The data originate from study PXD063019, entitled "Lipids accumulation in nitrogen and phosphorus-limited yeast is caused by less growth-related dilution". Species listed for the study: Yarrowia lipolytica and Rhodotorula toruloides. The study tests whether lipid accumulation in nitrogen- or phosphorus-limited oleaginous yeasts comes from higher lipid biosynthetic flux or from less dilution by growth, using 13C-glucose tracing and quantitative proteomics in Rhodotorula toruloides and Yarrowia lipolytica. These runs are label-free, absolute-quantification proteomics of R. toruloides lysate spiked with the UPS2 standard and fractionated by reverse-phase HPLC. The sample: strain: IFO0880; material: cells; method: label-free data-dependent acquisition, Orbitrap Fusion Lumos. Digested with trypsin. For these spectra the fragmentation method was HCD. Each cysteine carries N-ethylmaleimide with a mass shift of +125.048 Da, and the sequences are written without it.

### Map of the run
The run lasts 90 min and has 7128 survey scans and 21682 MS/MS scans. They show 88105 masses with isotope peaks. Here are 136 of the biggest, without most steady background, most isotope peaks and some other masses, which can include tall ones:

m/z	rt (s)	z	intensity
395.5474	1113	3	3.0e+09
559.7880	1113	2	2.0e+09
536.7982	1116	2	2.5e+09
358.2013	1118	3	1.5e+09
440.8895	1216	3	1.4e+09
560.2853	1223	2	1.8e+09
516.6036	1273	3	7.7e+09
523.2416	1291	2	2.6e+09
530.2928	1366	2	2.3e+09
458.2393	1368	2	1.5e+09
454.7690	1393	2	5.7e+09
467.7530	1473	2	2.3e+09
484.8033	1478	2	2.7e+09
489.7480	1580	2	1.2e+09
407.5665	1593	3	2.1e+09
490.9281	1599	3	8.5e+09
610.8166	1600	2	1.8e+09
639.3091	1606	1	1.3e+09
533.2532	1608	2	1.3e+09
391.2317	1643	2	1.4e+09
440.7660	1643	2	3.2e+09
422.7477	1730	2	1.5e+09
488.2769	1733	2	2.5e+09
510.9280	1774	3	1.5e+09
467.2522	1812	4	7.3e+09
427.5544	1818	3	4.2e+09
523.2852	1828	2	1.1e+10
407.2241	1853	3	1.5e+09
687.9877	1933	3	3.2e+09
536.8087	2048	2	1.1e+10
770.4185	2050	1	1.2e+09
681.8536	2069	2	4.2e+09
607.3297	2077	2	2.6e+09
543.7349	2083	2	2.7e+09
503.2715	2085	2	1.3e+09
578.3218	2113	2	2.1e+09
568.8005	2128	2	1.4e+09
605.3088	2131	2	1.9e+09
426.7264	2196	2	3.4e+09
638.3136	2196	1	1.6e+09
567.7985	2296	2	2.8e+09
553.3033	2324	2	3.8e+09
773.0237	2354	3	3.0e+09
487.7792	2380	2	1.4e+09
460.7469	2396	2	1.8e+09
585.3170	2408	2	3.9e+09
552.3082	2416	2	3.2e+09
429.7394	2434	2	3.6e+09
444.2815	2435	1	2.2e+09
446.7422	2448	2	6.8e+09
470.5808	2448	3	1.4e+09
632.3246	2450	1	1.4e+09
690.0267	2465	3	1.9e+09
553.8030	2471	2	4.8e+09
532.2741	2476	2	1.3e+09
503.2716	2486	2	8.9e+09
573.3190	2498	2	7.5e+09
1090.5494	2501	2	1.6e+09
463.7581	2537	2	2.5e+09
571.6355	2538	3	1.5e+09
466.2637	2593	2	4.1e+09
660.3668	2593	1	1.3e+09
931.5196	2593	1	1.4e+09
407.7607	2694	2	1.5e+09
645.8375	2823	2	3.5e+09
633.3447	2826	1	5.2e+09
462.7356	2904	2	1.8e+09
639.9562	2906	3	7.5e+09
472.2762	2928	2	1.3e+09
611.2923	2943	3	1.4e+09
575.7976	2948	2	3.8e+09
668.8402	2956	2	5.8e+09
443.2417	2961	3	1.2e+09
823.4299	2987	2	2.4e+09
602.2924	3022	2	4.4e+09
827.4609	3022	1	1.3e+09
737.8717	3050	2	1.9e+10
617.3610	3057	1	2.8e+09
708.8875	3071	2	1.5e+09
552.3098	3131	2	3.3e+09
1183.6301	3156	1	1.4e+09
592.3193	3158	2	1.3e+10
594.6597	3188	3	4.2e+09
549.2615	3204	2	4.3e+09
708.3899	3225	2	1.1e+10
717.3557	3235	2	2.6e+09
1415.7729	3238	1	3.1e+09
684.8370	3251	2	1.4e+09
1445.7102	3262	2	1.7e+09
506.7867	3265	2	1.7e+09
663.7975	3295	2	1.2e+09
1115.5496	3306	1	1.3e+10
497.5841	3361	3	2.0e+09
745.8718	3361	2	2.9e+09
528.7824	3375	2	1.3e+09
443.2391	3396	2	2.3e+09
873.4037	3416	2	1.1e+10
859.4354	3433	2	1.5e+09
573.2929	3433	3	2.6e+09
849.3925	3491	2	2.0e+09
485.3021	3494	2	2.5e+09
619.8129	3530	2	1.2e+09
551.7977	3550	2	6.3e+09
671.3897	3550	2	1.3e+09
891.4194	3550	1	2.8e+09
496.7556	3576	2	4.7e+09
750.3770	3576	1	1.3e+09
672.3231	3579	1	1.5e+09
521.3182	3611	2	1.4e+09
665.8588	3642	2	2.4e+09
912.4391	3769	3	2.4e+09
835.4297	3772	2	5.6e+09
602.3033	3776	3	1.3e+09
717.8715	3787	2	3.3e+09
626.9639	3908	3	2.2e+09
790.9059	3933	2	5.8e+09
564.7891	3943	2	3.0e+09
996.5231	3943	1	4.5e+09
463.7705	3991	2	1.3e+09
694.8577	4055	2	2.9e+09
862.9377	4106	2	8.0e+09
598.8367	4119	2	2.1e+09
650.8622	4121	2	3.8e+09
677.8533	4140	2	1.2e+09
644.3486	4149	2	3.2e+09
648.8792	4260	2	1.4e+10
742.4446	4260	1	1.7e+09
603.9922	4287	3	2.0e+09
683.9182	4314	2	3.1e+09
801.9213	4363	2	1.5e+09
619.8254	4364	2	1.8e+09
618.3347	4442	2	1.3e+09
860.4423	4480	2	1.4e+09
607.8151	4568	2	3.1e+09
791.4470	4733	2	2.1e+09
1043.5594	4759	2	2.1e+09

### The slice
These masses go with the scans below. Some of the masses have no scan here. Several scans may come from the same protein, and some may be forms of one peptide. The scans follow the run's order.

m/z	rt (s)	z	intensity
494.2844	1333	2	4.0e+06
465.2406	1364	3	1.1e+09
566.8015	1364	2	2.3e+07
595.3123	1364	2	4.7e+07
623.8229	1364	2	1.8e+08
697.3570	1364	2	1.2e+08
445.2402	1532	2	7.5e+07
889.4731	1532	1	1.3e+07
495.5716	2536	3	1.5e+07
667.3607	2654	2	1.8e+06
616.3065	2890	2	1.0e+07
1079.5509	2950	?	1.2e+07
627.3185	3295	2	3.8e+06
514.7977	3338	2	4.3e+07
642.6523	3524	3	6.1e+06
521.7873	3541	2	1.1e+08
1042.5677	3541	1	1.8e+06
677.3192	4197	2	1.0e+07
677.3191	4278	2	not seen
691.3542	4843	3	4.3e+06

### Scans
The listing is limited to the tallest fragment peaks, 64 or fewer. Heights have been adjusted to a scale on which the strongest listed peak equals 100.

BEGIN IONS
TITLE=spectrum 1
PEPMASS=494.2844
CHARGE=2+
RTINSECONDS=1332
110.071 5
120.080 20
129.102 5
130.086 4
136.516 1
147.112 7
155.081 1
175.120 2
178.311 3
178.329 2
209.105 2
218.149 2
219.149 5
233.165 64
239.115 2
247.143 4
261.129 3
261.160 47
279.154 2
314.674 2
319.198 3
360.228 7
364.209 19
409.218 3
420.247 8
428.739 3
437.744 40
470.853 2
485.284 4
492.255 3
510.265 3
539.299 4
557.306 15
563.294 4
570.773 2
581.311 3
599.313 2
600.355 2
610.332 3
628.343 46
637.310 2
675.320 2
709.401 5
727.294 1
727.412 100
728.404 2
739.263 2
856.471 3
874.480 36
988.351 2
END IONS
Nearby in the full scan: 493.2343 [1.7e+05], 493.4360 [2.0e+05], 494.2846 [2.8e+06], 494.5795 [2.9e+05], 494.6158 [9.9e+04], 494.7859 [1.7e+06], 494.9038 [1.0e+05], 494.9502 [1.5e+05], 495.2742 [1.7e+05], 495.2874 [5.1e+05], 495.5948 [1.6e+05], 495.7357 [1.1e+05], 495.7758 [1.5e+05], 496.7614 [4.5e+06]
Best match: IFVAHTTAK
Certainty: very high
What each peak is:
110.071,imm(H)
120.080,imm(F)
129.102,y1-H2O
130.086,y1-NH3
147.112,y1
209.105,int AH
218.149,y2
219.149,int FV-CO
233.165,a2
239.115,int HT
247.143,int FV
261.160,b2
279.154,y5^2+
314.674,y6^2+
319.198,y3
360.228,b3
364.209,y7^2+
409.218,int VAHT
420.247,y4
428.739,y8-H2O^2+
437.744,y8^2+
485.284,precursor-H2O^2+
539.299,y5-H2O
557.306,y5
610.332,y6-H2O
628.343,y6
709.401,y7-H2O
727.412,y7
856.471,y8-H2O
874.480,y8

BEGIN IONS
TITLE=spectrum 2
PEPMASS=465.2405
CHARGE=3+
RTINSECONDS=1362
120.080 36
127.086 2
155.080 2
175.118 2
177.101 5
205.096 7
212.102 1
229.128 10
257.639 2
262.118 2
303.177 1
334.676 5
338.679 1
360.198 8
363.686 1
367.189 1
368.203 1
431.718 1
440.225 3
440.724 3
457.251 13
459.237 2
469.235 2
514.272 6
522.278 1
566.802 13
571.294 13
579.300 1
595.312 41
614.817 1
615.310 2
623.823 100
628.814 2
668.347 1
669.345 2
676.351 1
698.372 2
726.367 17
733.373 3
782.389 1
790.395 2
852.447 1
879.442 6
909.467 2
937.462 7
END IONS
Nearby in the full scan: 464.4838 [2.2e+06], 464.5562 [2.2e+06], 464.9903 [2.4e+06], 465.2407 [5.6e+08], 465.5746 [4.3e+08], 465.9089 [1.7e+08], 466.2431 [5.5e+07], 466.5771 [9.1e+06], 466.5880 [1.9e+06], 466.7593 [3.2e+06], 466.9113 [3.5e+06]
Best match: FGGPRPGGPGGPGGAR
Certainty: very high
What each peak is:
120.080,imm(F)
127.086,int GP-CO
155.080,int GP
175.118,y1
177.101,a2
205.096,b2
212.102,int GGP
229.128,y5^2+
257.639,y6^2+
262.118,b3
303.177,y3
334.676,y8^2+
360.198,y4
363.686,b8^2+
368.203,int GGPR
431.718,b10-H2O^2+
440.225,y11^2+
440.724,b10^2+
457.251,y5
459.237,precursor-H2O^3+
469.235,b11^2+
514.272,y6
566.802,y13^2+
571.294,y7
595.312,y14^2+
615.310,y15-NH3^2+
623.823,y15^2+
668.347,y8
669.345,b7
698.372,a8
726.367,b8
782.389,y10
879.442,y11
909.467,a11
937.462,b11

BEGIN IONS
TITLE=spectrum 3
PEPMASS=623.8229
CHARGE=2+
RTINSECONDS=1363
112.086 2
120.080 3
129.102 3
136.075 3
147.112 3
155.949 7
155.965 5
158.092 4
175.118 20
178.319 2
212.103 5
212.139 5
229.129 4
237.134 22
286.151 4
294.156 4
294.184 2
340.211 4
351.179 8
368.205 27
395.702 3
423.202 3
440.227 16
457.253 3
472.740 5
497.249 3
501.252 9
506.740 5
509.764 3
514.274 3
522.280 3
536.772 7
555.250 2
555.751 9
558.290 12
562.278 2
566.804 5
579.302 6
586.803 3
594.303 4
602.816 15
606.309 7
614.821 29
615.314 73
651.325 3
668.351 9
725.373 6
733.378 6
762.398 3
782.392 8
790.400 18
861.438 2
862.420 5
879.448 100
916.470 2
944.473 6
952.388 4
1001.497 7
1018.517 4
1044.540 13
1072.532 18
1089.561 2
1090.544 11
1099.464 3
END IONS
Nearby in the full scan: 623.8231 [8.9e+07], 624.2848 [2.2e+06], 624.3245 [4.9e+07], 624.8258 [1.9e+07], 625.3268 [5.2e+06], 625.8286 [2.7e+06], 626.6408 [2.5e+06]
Relative to scan 2, the neutral mass is about 147.07 Da lighter. The two peak together, so the shorter may have broken off the longer in the ion source. Recurring here: that scan's y1, y5, y6, y8, y10, y11, y11^2+ and y13^2+. Shifted by that mass, divided by the ion's charge: scan 2's b7 to 522.280 (b6 here), b8 to 579.302 (b7 here), b11 to 790.400 (b10 here), b11^2+ to 395.702 (b10^2+ here).
Best match: GGPRPGGPGGPGGAR
Certainty: very high
What each peak is:
112.086,imm(R-NH3)
158.092,y1-NH3
175.118,y1
212.103,b3
229.129,y2-NH3
286.151,y7^2+
340.211,a4
351.179,b4-NH3
368.205,b4
395.702,b10^2+
423.202,int PGGPGG
440.227,y11^2+
457.253,y5
472.740,b12^2+
497.249,y6-NH3
501.252,b13^2+
509.764,y12-NH3^2+
514.274,y6
522.280,b6
536.772,b14^2+
558.290,y13-NH3^2+
562.278,b7-NH3
566.804,y13^2+
579.302,b7
586.803,y14-NH3^2+
614.821,precursor-H2O^2+
615.314,precursor-NH3^2+
651.325,y8-NH3
668.351,y8
725.373,y9
733.378,b9
762.398,a10
782.392,y10
790.400,b10
862.420,y11-NH3
879.448,y11
944.473,b12
1001.497,b13
1018.517,y12-NH3
1044.540,a14
1072.532,b14

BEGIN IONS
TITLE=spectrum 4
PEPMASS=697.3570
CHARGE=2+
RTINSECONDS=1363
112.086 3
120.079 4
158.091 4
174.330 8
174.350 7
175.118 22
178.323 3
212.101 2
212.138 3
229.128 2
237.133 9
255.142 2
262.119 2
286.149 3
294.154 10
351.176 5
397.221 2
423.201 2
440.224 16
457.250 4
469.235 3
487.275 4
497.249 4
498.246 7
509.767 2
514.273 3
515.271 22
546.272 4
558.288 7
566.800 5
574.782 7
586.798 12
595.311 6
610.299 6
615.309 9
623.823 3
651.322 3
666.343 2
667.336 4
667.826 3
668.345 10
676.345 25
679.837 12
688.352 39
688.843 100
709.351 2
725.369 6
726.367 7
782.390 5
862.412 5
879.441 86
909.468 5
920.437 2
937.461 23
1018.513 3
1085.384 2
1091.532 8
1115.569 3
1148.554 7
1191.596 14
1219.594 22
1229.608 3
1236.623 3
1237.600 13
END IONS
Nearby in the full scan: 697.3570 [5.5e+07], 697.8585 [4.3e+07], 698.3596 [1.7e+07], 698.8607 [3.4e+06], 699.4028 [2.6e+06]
The same neutral mass as scan 2, in a different charge state and at about the same time. The peaks in common include that scan's y6, y8, y10, y11, y11^2+, y13^2+, y14^2+ and y15^2+.
Best match: FGGPRPGGPGGPGGAR
Certainty: very high
What each peak is:
112.086,imm(R-NH3)
120.079,imm(F)
158.091,y1-NH3
175.118,y1
212.101,int GGP
229.128,y2-NH3
262.119,b3
286.149,y3-NH3
423.201,int PGGPGG
440.224,y11^2+
457.250,y5
469.235,b11^2+
487.275,a5
497.249,y6-NH3
498.246,b5-NH3
514.273,y6
515.271,b5
546.272,b13^2+
558.288,y13-NH3^2+
566.800,y13^2+
574.782,b14^2+
586.798,y14-NH3^2+
595.311,y14^2+
610.299,b15^2+
615.309,y15-NH3^2+
623.823,y15^2+
651.322,y8-NH3
668.345,y8
688.352,precursor-H2O^2+
688.843,precursor-NH3^2+
725.369,y9
726.367,b8
782.390,y10
862.412,y11-NH3
879.441,y11
909.468,a11
920.437,b11-NH3
937.461,b11
1018.513,y12-NH3
1091.532,b13
1115.569,y13-NH3
1148.554,b14
1191.596,a15
1219.594,b15
1229.608,y15-NH3

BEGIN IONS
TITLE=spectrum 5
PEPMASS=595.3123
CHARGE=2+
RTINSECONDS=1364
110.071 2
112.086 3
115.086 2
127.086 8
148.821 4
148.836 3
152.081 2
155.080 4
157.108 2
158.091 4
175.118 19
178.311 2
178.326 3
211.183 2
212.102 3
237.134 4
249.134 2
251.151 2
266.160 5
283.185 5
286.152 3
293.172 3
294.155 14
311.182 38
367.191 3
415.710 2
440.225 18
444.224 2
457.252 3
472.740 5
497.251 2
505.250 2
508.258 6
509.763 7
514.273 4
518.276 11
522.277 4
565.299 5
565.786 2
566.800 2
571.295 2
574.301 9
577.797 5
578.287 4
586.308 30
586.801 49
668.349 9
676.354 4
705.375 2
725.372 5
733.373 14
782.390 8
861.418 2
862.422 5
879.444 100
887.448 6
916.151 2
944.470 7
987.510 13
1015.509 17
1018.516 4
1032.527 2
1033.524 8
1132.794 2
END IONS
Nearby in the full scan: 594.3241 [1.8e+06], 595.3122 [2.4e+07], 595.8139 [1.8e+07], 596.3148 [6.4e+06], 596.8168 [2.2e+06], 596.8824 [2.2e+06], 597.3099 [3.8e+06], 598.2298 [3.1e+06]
Against scan 3, this peptide measures about 57.02 Da lighter. The two peak together, so the shorter may have broken off the longer in the ion source. Recurring here: that scan's y6, y7^2+, y8, y9, y10, y11, y11^2+ and y13^2+. Shifted by that mass: that scan's b3 to 155.080 (b2 here), b4 to 311.182 (b3 here), b7 to 522.277 (b6 here), b9 to 676.354 (b8 here), b10 to 733.373 (b9 here).
Best match: GPRPGGPGGPGGAR
Certainty: very high
What each peak is:
112.086,imm(R-NH3)
127.086,a2
155.080,b2
157.108,y1-H2O
158.091,y1-NH3
175.118,y1
212.102,int PGG
283.185,a3
286.152,y7^2+
293.172,b3-H2O
294.155,b3-NH3
311.182,b3
367.191,b9^2+
440.225,y11^2+
444.224,b11^2+
457.252,y5
472.740,b12^2+
497.251,y6-NH3
505.250,b6-NH3
508.258,b13^2+
509.763,y12-NH3^2+
514.273,y6
518.276,y12^2+
522.277,b6
566.800,y13^2+
571.295,y7
586.308,precursor-H2O^2+
586.801,precursor-NH3^2+
668.349,y8
676.354,b8
705.375,a9
725.372,y9
733.373,b9
782.390,y10
862.422,y11-NH3
879.444,y11
887.448,b11
944.470,b12
987.510,a13
1015.509,b13
1018.516,y12-NH3

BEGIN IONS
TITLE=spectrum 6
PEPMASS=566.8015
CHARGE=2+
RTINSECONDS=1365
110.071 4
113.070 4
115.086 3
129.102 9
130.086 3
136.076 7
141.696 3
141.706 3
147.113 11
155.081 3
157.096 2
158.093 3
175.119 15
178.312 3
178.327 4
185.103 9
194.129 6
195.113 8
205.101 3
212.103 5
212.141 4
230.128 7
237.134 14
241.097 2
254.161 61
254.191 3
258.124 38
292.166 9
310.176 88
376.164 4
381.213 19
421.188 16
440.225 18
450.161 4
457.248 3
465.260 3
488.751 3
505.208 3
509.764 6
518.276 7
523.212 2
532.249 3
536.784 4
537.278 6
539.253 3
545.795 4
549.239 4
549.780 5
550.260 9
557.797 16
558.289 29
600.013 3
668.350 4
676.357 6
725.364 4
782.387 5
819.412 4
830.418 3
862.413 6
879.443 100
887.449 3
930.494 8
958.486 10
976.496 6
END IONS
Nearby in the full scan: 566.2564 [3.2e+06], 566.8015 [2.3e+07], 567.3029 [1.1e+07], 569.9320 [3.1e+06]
Relative to scan 5, this peptide measures about 57.02 Da lighter. The two peak together, so the shorter may have broken off the longer in the ion source. Shared peaks include scan 5's y1, y5, y8, y9, y10, y11, y11^2+ and y12^2+. Moved by the same mass: that scan's b3 to 254.161 (b2 here), b6 to 465.260 (b5 here), b9 to 676.357 (b8 here), b11 to 830.418 (b10 here), b12 to 887.449 (b11 here).
Best match: PRPGGPGGPGGAR
Certainty: very high
What each peak is:
155.081,int PG
158.093,y1-NH3
175.119,y1
212.103,int PGG
237.134,b2-NH3
254.161,b2
440.225,y11^2+
457.248,y5
465.260,b5
509.764,y12-NH3^2+
518.276,y12^2+
557.797,precursor-H2O^2+
558.289,precursor-NH3^2+
668.350,y8
676.357,b8
725.364,y9
782.387,y10
830.418,b10
862.413,y11-NH3
879.443,y11
887.449,b11
930.494,a12
958.486,b12

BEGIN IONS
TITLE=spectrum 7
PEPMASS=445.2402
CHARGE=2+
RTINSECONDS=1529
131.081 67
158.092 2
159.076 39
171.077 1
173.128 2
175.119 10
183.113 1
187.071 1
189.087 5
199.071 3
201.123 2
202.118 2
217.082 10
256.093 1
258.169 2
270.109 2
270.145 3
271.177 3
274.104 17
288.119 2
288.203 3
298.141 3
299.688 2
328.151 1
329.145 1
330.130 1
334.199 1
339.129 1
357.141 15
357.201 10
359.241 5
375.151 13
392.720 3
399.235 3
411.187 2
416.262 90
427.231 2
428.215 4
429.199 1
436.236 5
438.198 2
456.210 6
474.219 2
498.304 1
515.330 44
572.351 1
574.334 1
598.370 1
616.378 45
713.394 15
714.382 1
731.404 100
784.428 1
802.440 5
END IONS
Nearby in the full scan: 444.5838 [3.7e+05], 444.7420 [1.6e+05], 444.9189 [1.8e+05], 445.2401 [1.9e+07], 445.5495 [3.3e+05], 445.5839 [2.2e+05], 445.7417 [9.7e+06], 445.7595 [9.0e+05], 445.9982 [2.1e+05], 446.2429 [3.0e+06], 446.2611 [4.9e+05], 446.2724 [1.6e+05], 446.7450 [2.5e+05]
Best match: SADTVGAIR
Certainty: very high
What each peak is:
131.081,a2
158.092,y1-NH3
159.076,b2
173.128,int TV-CO
175.119,y1
183.113,int TV-H2O
187.071,int AD
189.087,int DT-CO
199.071,int DT-H2O
201.123,int TV
217.082,int DT
256.093,b3-H2O
258.169,y5^2+
270.109,int ADT-H2O
271.177,y2-NH3
274.104,b3
288.119,int ADT
288.203,y2
299.688,y6-H2O^2+
357.141,b4-H2O
357.201,y7-H2O^2+
359.241,y3
375.151,b4
392.720,y8-H2O^2+
399.235,y4-NH3
416.262,y4
436.236,precursor-H2O^2+
456.210,b5-H2O
474.219,b5
498.304,y5-NH3
515.330,y5
598.370,y6-H2O
616.378,y6
713.394,y7-H2O
714.382,y7-NH3
731.404,y7
784.428,y8-H2O
802.440,y8

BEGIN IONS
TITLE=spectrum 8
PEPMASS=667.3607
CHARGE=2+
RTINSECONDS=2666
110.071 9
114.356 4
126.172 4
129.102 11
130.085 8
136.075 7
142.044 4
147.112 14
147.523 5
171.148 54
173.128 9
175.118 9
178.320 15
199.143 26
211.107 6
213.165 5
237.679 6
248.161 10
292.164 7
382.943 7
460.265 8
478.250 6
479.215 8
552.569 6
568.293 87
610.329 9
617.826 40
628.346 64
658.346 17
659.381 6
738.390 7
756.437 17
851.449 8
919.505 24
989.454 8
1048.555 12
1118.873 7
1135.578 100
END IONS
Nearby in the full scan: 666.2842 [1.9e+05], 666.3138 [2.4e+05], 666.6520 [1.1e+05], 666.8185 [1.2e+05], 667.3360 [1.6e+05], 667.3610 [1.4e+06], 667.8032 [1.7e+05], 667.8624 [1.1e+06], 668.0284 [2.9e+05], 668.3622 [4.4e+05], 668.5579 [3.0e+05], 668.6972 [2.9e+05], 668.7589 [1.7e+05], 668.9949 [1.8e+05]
Best match: VVSEYKPPWTK
Certainty: very high
What each peak is:
129.102,y1-H2O
130.085,y1-NH3
136.075,imm(Y)
147.112,y1
171.148,a2
199.143,b2
248.161,y2
292.164,int YK
479.215,int VSEY
568.293,y9^2+
610.329,y5-H2O
617.826,y10^2+
628.346,y5
756.437,y6
919.505,y7
1048.555,y8
1135.578,y9

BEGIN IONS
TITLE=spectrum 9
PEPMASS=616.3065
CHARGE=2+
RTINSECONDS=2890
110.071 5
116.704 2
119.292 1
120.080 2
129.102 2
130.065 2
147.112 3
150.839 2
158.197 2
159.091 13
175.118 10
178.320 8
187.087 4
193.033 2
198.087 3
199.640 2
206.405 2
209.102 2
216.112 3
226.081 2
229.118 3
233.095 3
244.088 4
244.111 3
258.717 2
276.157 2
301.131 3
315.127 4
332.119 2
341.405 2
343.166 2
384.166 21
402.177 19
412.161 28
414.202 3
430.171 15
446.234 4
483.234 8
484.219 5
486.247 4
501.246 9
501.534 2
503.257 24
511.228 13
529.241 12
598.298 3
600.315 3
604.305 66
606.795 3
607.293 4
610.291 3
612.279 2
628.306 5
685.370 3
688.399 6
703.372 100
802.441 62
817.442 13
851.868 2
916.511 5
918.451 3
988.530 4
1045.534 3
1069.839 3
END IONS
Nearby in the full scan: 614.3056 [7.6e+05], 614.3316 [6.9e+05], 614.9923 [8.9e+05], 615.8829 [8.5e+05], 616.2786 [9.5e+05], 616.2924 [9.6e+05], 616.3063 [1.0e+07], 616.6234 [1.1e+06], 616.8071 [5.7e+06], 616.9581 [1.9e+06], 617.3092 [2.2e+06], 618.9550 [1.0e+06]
Best match: EGGWVVTGGVDR
Certainty: very high
What each peak is:
159.091,imm(W)
175.118,y1
226.081,b3-H2O
244.088,b3
301.131,int GGW
402.177,a4
412.161,b4-H2O
430.171,b4
446.234,y4
486.247,y9-NH3^2+
501.246,a5
503.257,y5
511.228,b5-H2O
529.241,b5
600.315,a6
604.305,y6
607.293,precursor-H2O^2+
610.291,b6-H2O
628.306,b6
685.370,y7-H2O
703.372,y7
802.441,y8
988.530,y9
1045.534,y10

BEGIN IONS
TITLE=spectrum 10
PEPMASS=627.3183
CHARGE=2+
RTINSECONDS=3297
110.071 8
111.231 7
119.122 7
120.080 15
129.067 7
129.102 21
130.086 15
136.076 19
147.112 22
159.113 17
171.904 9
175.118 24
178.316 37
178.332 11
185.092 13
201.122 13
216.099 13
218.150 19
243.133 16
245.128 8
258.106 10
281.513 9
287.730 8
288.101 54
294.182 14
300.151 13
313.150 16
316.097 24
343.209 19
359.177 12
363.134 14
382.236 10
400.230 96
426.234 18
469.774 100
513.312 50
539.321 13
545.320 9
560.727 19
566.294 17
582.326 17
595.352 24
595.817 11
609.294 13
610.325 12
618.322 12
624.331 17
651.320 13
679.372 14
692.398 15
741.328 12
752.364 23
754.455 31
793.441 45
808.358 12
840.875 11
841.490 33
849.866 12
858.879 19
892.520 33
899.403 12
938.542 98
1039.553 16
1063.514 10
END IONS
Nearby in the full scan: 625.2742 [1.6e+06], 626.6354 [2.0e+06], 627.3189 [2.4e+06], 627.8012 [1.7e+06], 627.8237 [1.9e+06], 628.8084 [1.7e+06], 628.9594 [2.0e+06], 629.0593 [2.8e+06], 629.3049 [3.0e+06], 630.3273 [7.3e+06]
Best match: CSPSQLIGPAR
Certainty: very high
What each peak is:
175.118,y1
185.092,int SP
288.101,a2
313.150,int PSQ
316.097,b2
343.209,y3
400.230,y4
426.234,int PSQL
469.774,y9^2+
513.312,y5
539.321,int PSQLI
618.322,precursor-H2O^2+
741.328,b6
754.455,y7
841.490,y8
938.542,y9
Probably mixed in: TNM[Oxidation]VTFVEGLK (2+), giving y1 147.112, b2 216.099, b3 363.134, y6 692.398, y7 793.441, y9 1039.553

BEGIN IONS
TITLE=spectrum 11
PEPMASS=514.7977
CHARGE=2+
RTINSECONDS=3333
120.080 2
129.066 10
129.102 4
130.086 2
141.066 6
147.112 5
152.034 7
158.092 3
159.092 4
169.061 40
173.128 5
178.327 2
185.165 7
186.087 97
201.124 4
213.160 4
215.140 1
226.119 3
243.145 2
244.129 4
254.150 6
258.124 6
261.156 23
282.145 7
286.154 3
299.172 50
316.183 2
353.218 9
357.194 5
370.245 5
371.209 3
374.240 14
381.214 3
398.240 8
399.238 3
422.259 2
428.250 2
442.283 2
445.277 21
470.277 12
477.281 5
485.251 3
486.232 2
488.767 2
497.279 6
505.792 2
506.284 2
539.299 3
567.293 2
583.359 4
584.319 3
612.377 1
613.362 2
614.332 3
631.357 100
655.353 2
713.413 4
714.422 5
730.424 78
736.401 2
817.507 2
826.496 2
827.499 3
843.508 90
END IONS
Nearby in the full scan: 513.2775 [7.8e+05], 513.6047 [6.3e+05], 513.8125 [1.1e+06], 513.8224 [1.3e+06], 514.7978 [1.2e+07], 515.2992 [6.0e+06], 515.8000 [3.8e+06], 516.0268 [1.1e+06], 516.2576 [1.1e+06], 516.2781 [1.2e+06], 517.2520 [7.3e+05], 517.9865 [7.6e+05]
Best match: GQLVWAINK
Certainty: very high
What each peak is:
129.102,y1-H2O
130.086,y1-NH3
147.112,y1
158.092,a2
159.092,imm(W)
169.061,b2-NH3
185.165,int LV-CO
186.087,b2
213.160,int LV
243.145,y2-H2O
244.129,y2-NH3
258.124,int WA
261.156,y2
282.145,b3-NH3
286.154,int VW
299.172,b3
316.183,y5^2+
357.194,int VWA
370.245,a4
371.209,int WAI
374.240,y3
381.214,b4-NH3
398.240,b4
399.238,int LVW
422.259,y7^2+
428.250,y4-NH3
445.277,y4
470.277,int LVWA
485.251,int WAIN
505.792,precursor-H2O^2+
506.284,precursor-NH3^2+
567.293,b5-NH3
584.319,b5
614.332,y5-NH3
631.357,y5
655.353,b6
730.424,y6
843.508,y7

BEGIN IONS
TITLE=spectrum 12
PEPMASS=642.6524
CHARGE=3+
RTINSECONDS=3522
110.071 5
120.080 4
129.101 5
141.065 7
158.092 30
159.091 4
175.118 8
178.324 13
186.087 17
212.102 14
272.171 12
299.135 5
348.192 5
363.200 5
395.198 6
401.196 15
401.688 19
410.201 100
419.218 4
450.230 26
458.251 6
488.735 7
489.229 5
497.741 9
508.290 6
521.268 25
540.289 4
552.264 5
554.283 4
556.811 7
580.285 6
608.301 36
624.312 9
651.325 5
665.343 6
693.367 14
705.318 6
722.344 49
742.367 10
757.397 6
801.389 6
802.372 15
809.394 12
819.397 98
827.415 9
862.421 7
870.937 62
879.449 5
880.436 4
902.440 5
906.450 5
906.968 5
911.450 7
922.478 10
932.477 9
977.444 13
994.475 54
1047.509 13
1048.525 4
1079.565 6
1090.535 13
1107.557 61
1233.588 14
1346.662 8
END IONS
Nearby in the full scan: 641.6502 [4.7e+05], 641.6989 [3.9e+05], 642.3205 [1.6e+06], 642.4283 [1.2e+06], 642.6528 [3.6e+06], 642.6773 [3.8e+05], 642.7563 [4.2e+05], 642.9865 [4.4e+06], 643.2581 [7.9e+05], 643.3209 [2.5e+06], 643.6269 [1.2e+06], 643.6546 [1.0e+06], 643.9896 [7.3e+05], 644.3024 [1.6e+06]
Best match: NASAVHLWDLPNSASTSR
Certainty: very high
What each peak is:
110.071,imm(H)
158.092,a2
159.091,imm(W)
175.118,y1
186.087,b2
212.102,int PN
299.135,int PNS
363.200,y3
401.196,y8-H2O^2+
401.688,y8-NH3^2+
410.201,y8^2+
450.230,y4
488.735,b9-H2O^2+
489.229,b9-NH3^2+
497.741,b9^2+
521.268,y5
554.283,b10^2+
580.285,b6
608.301,y6
651.325,b12-NH3^2+
693.367,b7
705.318,y7-NH3
722.344,y7
742.367,y13^2+
801.389,y8-H2O
802.372,y8-NH3
819.397,y8
827.415,y15^2+
862.421,b8-NH3
870.937,y16^2+
879.449,b8
906.450,y17^2+
932.477,y9
977.444,b9-NH3
994.475,b9
1047.509,y10
1079.565,a10
1090.535,b10-NH3
1107.557,b10
1233.588,y11
1346.662,y12

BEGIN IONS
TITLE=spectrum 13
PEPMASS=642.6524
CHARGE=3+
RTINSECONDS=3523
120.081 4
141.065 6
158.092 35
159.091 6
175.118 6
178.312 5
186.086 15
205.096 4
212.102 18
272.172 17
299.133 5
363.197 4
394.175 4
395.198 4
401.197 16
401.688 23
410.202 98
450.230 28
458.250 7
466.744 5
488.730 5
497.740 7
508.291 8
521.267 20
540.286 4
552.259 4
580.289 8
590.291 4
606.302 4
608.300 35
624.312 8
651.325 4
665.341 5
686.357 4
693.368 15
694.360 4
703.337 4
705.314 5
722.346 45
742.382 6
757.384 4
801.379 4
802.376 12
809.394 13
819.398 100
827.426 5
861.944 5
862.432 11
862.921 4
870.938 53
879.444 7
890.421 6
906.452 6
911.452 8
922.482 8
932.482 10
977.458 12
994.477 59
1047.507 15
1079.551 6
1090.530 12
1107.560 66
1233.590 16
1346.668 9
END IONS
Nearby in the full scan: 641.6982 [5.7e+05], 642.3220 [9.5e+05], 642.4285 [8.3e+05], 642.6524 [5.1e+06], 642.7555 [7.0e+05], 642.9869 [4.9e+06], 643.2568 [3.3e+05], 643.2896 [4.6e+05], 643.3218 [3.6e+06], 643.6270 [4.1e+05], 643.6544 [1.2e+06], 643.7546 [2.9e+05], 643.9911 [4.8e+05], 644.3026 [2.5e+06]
The same precursor as scan 12 and at about the same time. Shared peaks include scan 12's y8^2+, y9, y10, y11, y12, y15^2+, y16^2+ and y17^2+.
Best match: NASAVHLWDLPNSASTSR
Certainty: very high
What each peak is:
158.092,a2
159.091,imm(W)
175.118,y1
186.086,b2
212.102,int PN
299.133,int PNS
363.197,y3
401.197,y8-H2O^2+
401.688,y8-NH3^2+
410.202,y8^2+
450.230,y4
466.744,y9^2+
488.730,b9-H2O^2+
497.740,b9^2+
521.267,y5
552.259,int HLWD
580.289,b6
590.291,y6-H2O
608.300,y6
651.325,b12-NH3^2+
693.368,b7
705.314,y7-NH3
722.346,y7
801.379,y8-H2O
802.376,y8-NH3
819.398,y8
827.426,y15^2+
861.944,y16-H2O^2+
862.432,b8-NH3
870.938,y16^2+
879.444,b8
906.452,y17^2+
932.482,y9
977.458,b9-NH3
994.477,b9
1047.507,y10
1090.530,b10-NH3
1107.560,b10
1233.590,y11
1346.668,y12

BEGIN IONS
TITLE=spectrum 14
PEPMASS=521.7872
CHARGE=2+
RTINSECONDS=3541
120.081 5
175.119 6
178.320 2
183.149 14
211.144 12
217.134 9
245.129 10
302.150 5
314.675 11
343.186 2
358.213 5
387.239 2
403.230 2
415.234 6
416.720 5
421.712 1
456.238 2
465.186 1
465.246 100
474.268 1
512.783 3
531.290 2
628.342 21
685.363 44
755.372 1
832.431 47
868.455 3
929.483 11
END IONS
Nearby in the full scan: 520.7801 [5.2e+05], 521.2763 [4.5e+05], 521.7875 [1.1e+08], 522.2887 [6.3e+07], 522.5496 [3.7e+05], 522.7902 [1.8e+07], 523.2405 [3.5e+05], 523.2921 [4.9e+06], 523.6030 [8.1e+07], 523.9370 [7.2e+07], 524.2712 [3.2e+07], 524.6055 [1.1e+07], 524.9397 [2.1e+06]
Best match: LPFGPGALDR
Certainty: very high
What each peak is:
120.081,imm(F)
175.119,y1
183.149,a2
211.144,b2
217.134,int PF-CO
245.129,int PF
302.150,int PFG
314.675,y6^2+
343.186,y7^2+
358.213,b3
387.239,a4
403.230,y3
415.234,b4
416.720,y8^2+
456.238,y9-H2O^2+
465.246,y9^2+
474.268,y4
512.783,precursor-H2O^2+
531.290,y5
628.342,y6
685.363,y7
832.431,y8
868.455,b9
929.483,y9

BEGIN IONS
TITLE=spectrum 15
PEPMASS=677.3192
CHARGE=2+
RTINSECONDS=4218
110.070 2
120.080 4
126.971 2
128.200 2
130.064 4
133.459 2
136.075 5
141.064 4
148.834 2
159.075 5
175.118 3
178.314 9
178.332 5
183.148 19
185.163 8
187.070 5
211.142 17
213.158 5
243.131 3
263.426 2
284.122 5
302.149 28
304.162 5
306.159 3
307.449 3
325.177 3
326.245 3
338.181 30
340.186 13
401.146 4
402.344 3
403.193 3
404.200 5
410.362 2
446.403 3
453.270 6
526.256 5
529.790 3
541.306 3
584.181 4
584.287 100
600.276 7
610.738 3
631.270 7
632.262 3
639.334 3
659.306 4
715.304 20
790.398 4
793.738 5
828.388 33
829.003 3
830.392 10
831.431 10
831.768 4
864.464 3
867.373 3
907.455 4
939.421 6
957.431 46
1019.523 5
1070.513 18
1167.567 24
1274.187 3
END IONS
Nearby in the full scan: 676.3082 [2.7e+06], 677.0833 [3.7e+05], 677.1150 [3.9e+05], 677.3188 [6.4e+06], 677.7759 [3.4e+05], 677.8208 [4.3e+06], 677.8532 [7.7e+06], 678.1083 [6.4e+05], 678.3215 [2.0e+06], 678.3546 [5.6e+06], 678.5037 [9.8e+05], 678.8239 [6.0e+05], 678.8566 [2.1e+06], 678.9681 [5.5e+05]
Best match: GEPLEIDFDYR
Certainty: very high
What each peak is:
120.080,imm(F)
136.075,imm(Y)
159.075,a2
175.118,y1
183.148,int PL-CO
187.070,b2
211.142,int PL
243.131,int LE
284.122,b3
338.181,y2
340.186,int EPL
453.270,int PLEI
584.287,y9^2+
600.276,y4
639.334,b6
715.304,y5
828.388,y6
939.421,y7-H2O
957.431,y7
1070.513,y8
1167.567,y9

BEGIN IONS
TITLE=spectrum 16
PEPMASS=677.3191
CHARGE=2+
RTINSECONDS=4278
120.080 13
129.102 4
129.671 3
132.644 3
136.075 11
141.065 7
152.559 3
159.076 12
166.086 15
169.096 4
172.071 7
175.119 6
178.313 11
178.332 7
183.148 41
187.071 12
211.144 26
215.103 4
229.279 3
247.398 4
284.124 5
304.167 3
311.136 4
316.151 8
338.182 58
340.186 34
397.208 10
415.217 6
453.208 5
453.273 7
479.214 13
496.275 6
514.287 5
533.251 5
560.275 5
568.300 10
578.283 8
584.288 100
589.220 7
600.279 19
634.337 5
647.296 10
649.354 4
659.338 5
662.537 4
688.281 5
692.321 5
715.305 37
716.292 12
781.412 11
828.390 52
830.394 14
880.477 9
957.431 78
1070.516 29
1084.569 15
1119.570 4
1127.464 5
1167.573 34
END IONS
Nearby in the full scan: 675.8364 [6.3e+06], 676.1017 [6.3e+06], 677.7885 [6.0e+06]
The same precursor as scan 15. Shared peaks include that scan's y2, y4, y5, y6, y7, y8, y9 and y9^2+.
Best match: GEPLEIDFDYR
Certainty: very high
What each peak is:
120.080,imm(F)
136.075,imm(Y)
159.076,a2
175.119,y1
183.148,int PL-CO
187.071,b2
211.144,int PL
284.124,b3
338.182,y2
340.186,int EPL
397.208,b4
453.208,y3
453.273,int PLEI
479.214,y7^2+
568.300,int PLEID
584.288,y9^2+
600.279,y4
715.305,y5
828.390,y6
957.431,y7
1070.516,y8
1167.573,y9

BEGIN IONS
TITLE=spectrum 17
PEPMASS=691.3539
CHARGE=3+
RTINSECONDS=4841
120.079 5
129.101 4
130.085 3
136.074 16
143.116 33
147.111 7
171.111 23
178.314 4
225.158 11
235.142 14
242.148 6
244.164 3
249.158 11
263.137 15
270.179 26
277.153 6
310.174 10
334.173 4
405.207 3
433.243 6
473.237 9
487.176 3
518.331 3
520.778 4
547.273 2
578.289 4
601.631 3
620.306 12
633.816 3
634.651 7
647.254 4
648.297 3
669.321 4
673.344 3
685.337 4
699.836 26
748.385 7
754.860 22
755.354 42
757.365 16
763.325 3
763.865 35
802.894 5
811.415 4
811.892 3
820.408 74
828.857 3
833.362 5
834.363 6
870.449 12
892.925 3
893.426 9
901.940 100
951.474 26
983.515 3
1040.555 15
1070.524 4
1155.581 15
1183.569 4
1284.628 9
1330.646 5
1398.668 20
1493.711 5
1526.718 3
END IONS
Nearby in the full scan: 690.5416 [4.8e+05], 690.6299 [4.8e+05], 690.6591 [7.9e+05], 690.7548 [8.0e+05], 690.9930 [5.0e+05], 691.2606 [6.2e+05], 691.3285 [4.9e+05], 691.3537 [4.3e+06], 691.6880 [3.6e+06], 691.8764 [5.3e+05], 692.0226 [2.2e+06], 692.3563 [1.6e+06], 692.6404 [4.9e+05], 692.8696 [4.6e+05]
Best match: GLVYLQNEDGLLHFYYK
Certainty: very high
What each peak is:
120.079,imm(F)
129.101,y1-H2O
130.085,y1-NH3
136.074,imm(Y)
143.116,a2
147.111,y1
171.111,b2
235.142,int VY-CO
242.148,int LQ
249.158,int YL-CO
263.137,int VY
270.179,b3
277.153,int YL
310.174,y2
433.243,b4
473.237,y3
487.176,int QNED
520.778,y8^2+
578.289,y9^2+
601.631,y14^3+
620.306,y4
633.816,y10-H2O^2+
634.651,y15^3+
699.836,y11^2+
754.860,y12-H2O^2+
755.354,y12-NH3^2+
757.365,y5
763.865,y12^2+
811.892,y13-NH3^2+
820.408,y13^2+
870.449,y6
892.925,y14-H2O^2+
893.426,y14-NH3^2+
901.940,y14^2+
951.474,y15^2+
1040.555,y8
1155.581,y9
1284.628,y10
1398.668,y11
1526.718,y12

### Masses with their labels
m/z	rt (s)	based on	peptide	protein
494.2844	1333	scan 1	IFVAHTTAK	Uncharacterized protein (A0A0K3CJQ9)
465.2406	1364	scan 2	FGGPRPGGPGGPGGAR	Translation initiation factor IF-2 (A0A2T0AIY5)
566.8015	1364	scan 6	PRPGGPGGPGGAR	Translation initiation factor IF-2 (A0A2T0AIY5)
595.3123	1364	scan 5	GPRPGGPGGPGGAR	Translation initiation factor IF-2 (A0A2T0AIY5)
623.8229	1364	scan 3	GGPRPGGPGGPGGAR	Translation initiation factor IF-2 (A0A2T0AIY5)
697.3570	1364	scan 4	FGGPRPGGPGGPGGAR	Translation initiation factor IF-2 (A0A2T0AIY5)
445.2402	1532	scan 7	SADTVGAIR	Translation initiation factor IF-2 (A0A2T0AIY5)
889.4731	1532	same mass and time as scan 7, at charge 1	SADTVGAIR	Translation initiation factor IF-2 (A0A2T0AIY5)
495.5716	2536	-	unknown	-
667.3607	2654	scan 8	VVSEYKPPWTK	Translation initiation factor IF-2 (A0A2T0AIY5)
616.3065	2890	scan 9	EGGWVVTGGVDR	WD repeat protein 24 (A0A511K7N5)
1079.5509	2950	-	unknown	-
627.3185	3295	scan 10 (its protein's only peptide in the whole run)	CSPSQLIGPAR	Metallo-beta-lactamase domain-containing protein (A0A0K3CKH4) (rests on one peptide)
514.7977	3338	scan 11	GQLVWAINK	Uncharacterized protein (A0A0K3CJQ9)
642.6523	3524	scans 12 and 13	NASAVHLWDLPNSASTSR	a variant or close relative of WD repeat protein 24 (A0A511K7N5)
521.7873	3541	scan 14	LPFGPGALDR	Uncharacterized protein (A0A0K3CJQ9)
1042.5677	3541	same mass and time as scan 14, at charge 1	LPFGPGALDR	Uncharacterized protein (A0A0K3CJQ9)
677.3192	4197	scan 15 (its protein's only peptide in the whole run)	GEPLEIDFDYR	RRM domain-containing protein (A0A2S9ZW00) (rests on one peptide)
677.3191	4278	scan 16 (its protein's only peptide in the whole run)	GEPLEIDFDYR	RRM domain-containing protein (A0A2S9ZW00) (rests on one peptide)
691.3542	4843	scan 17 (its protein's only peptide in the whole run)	GLVYLQNEDGLLHFYYK	Proteasome complex subunit Rpn13 ubiquitin receptor-domain containing protein (A0A0K3CQ88) (rests on one peptide)

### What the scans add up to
- Scans 1, 11 and 14: 3 peptides of Uncharacterized protein (FGENESH: predicted gene_6.189, A0A0K3CJQ9). These scans cover residues 415-423, 522-531 and 539-547 of its 643 residues.
- Scans 2, 3, 4, 5, 6, 7 and 8: 6 peptides of Translation initiation factor IF-2 (AAT19DRAFT_9024, A0A2T0AIY5). These scans cover residues 50-58, 150-165 and 203-213 of its 327 residues.
- Scans 9, 12 and 13: 2 peptides of WD repeat protein 24 (Rt10032_c01g0042, A0A511K7N5) or of its close relatives.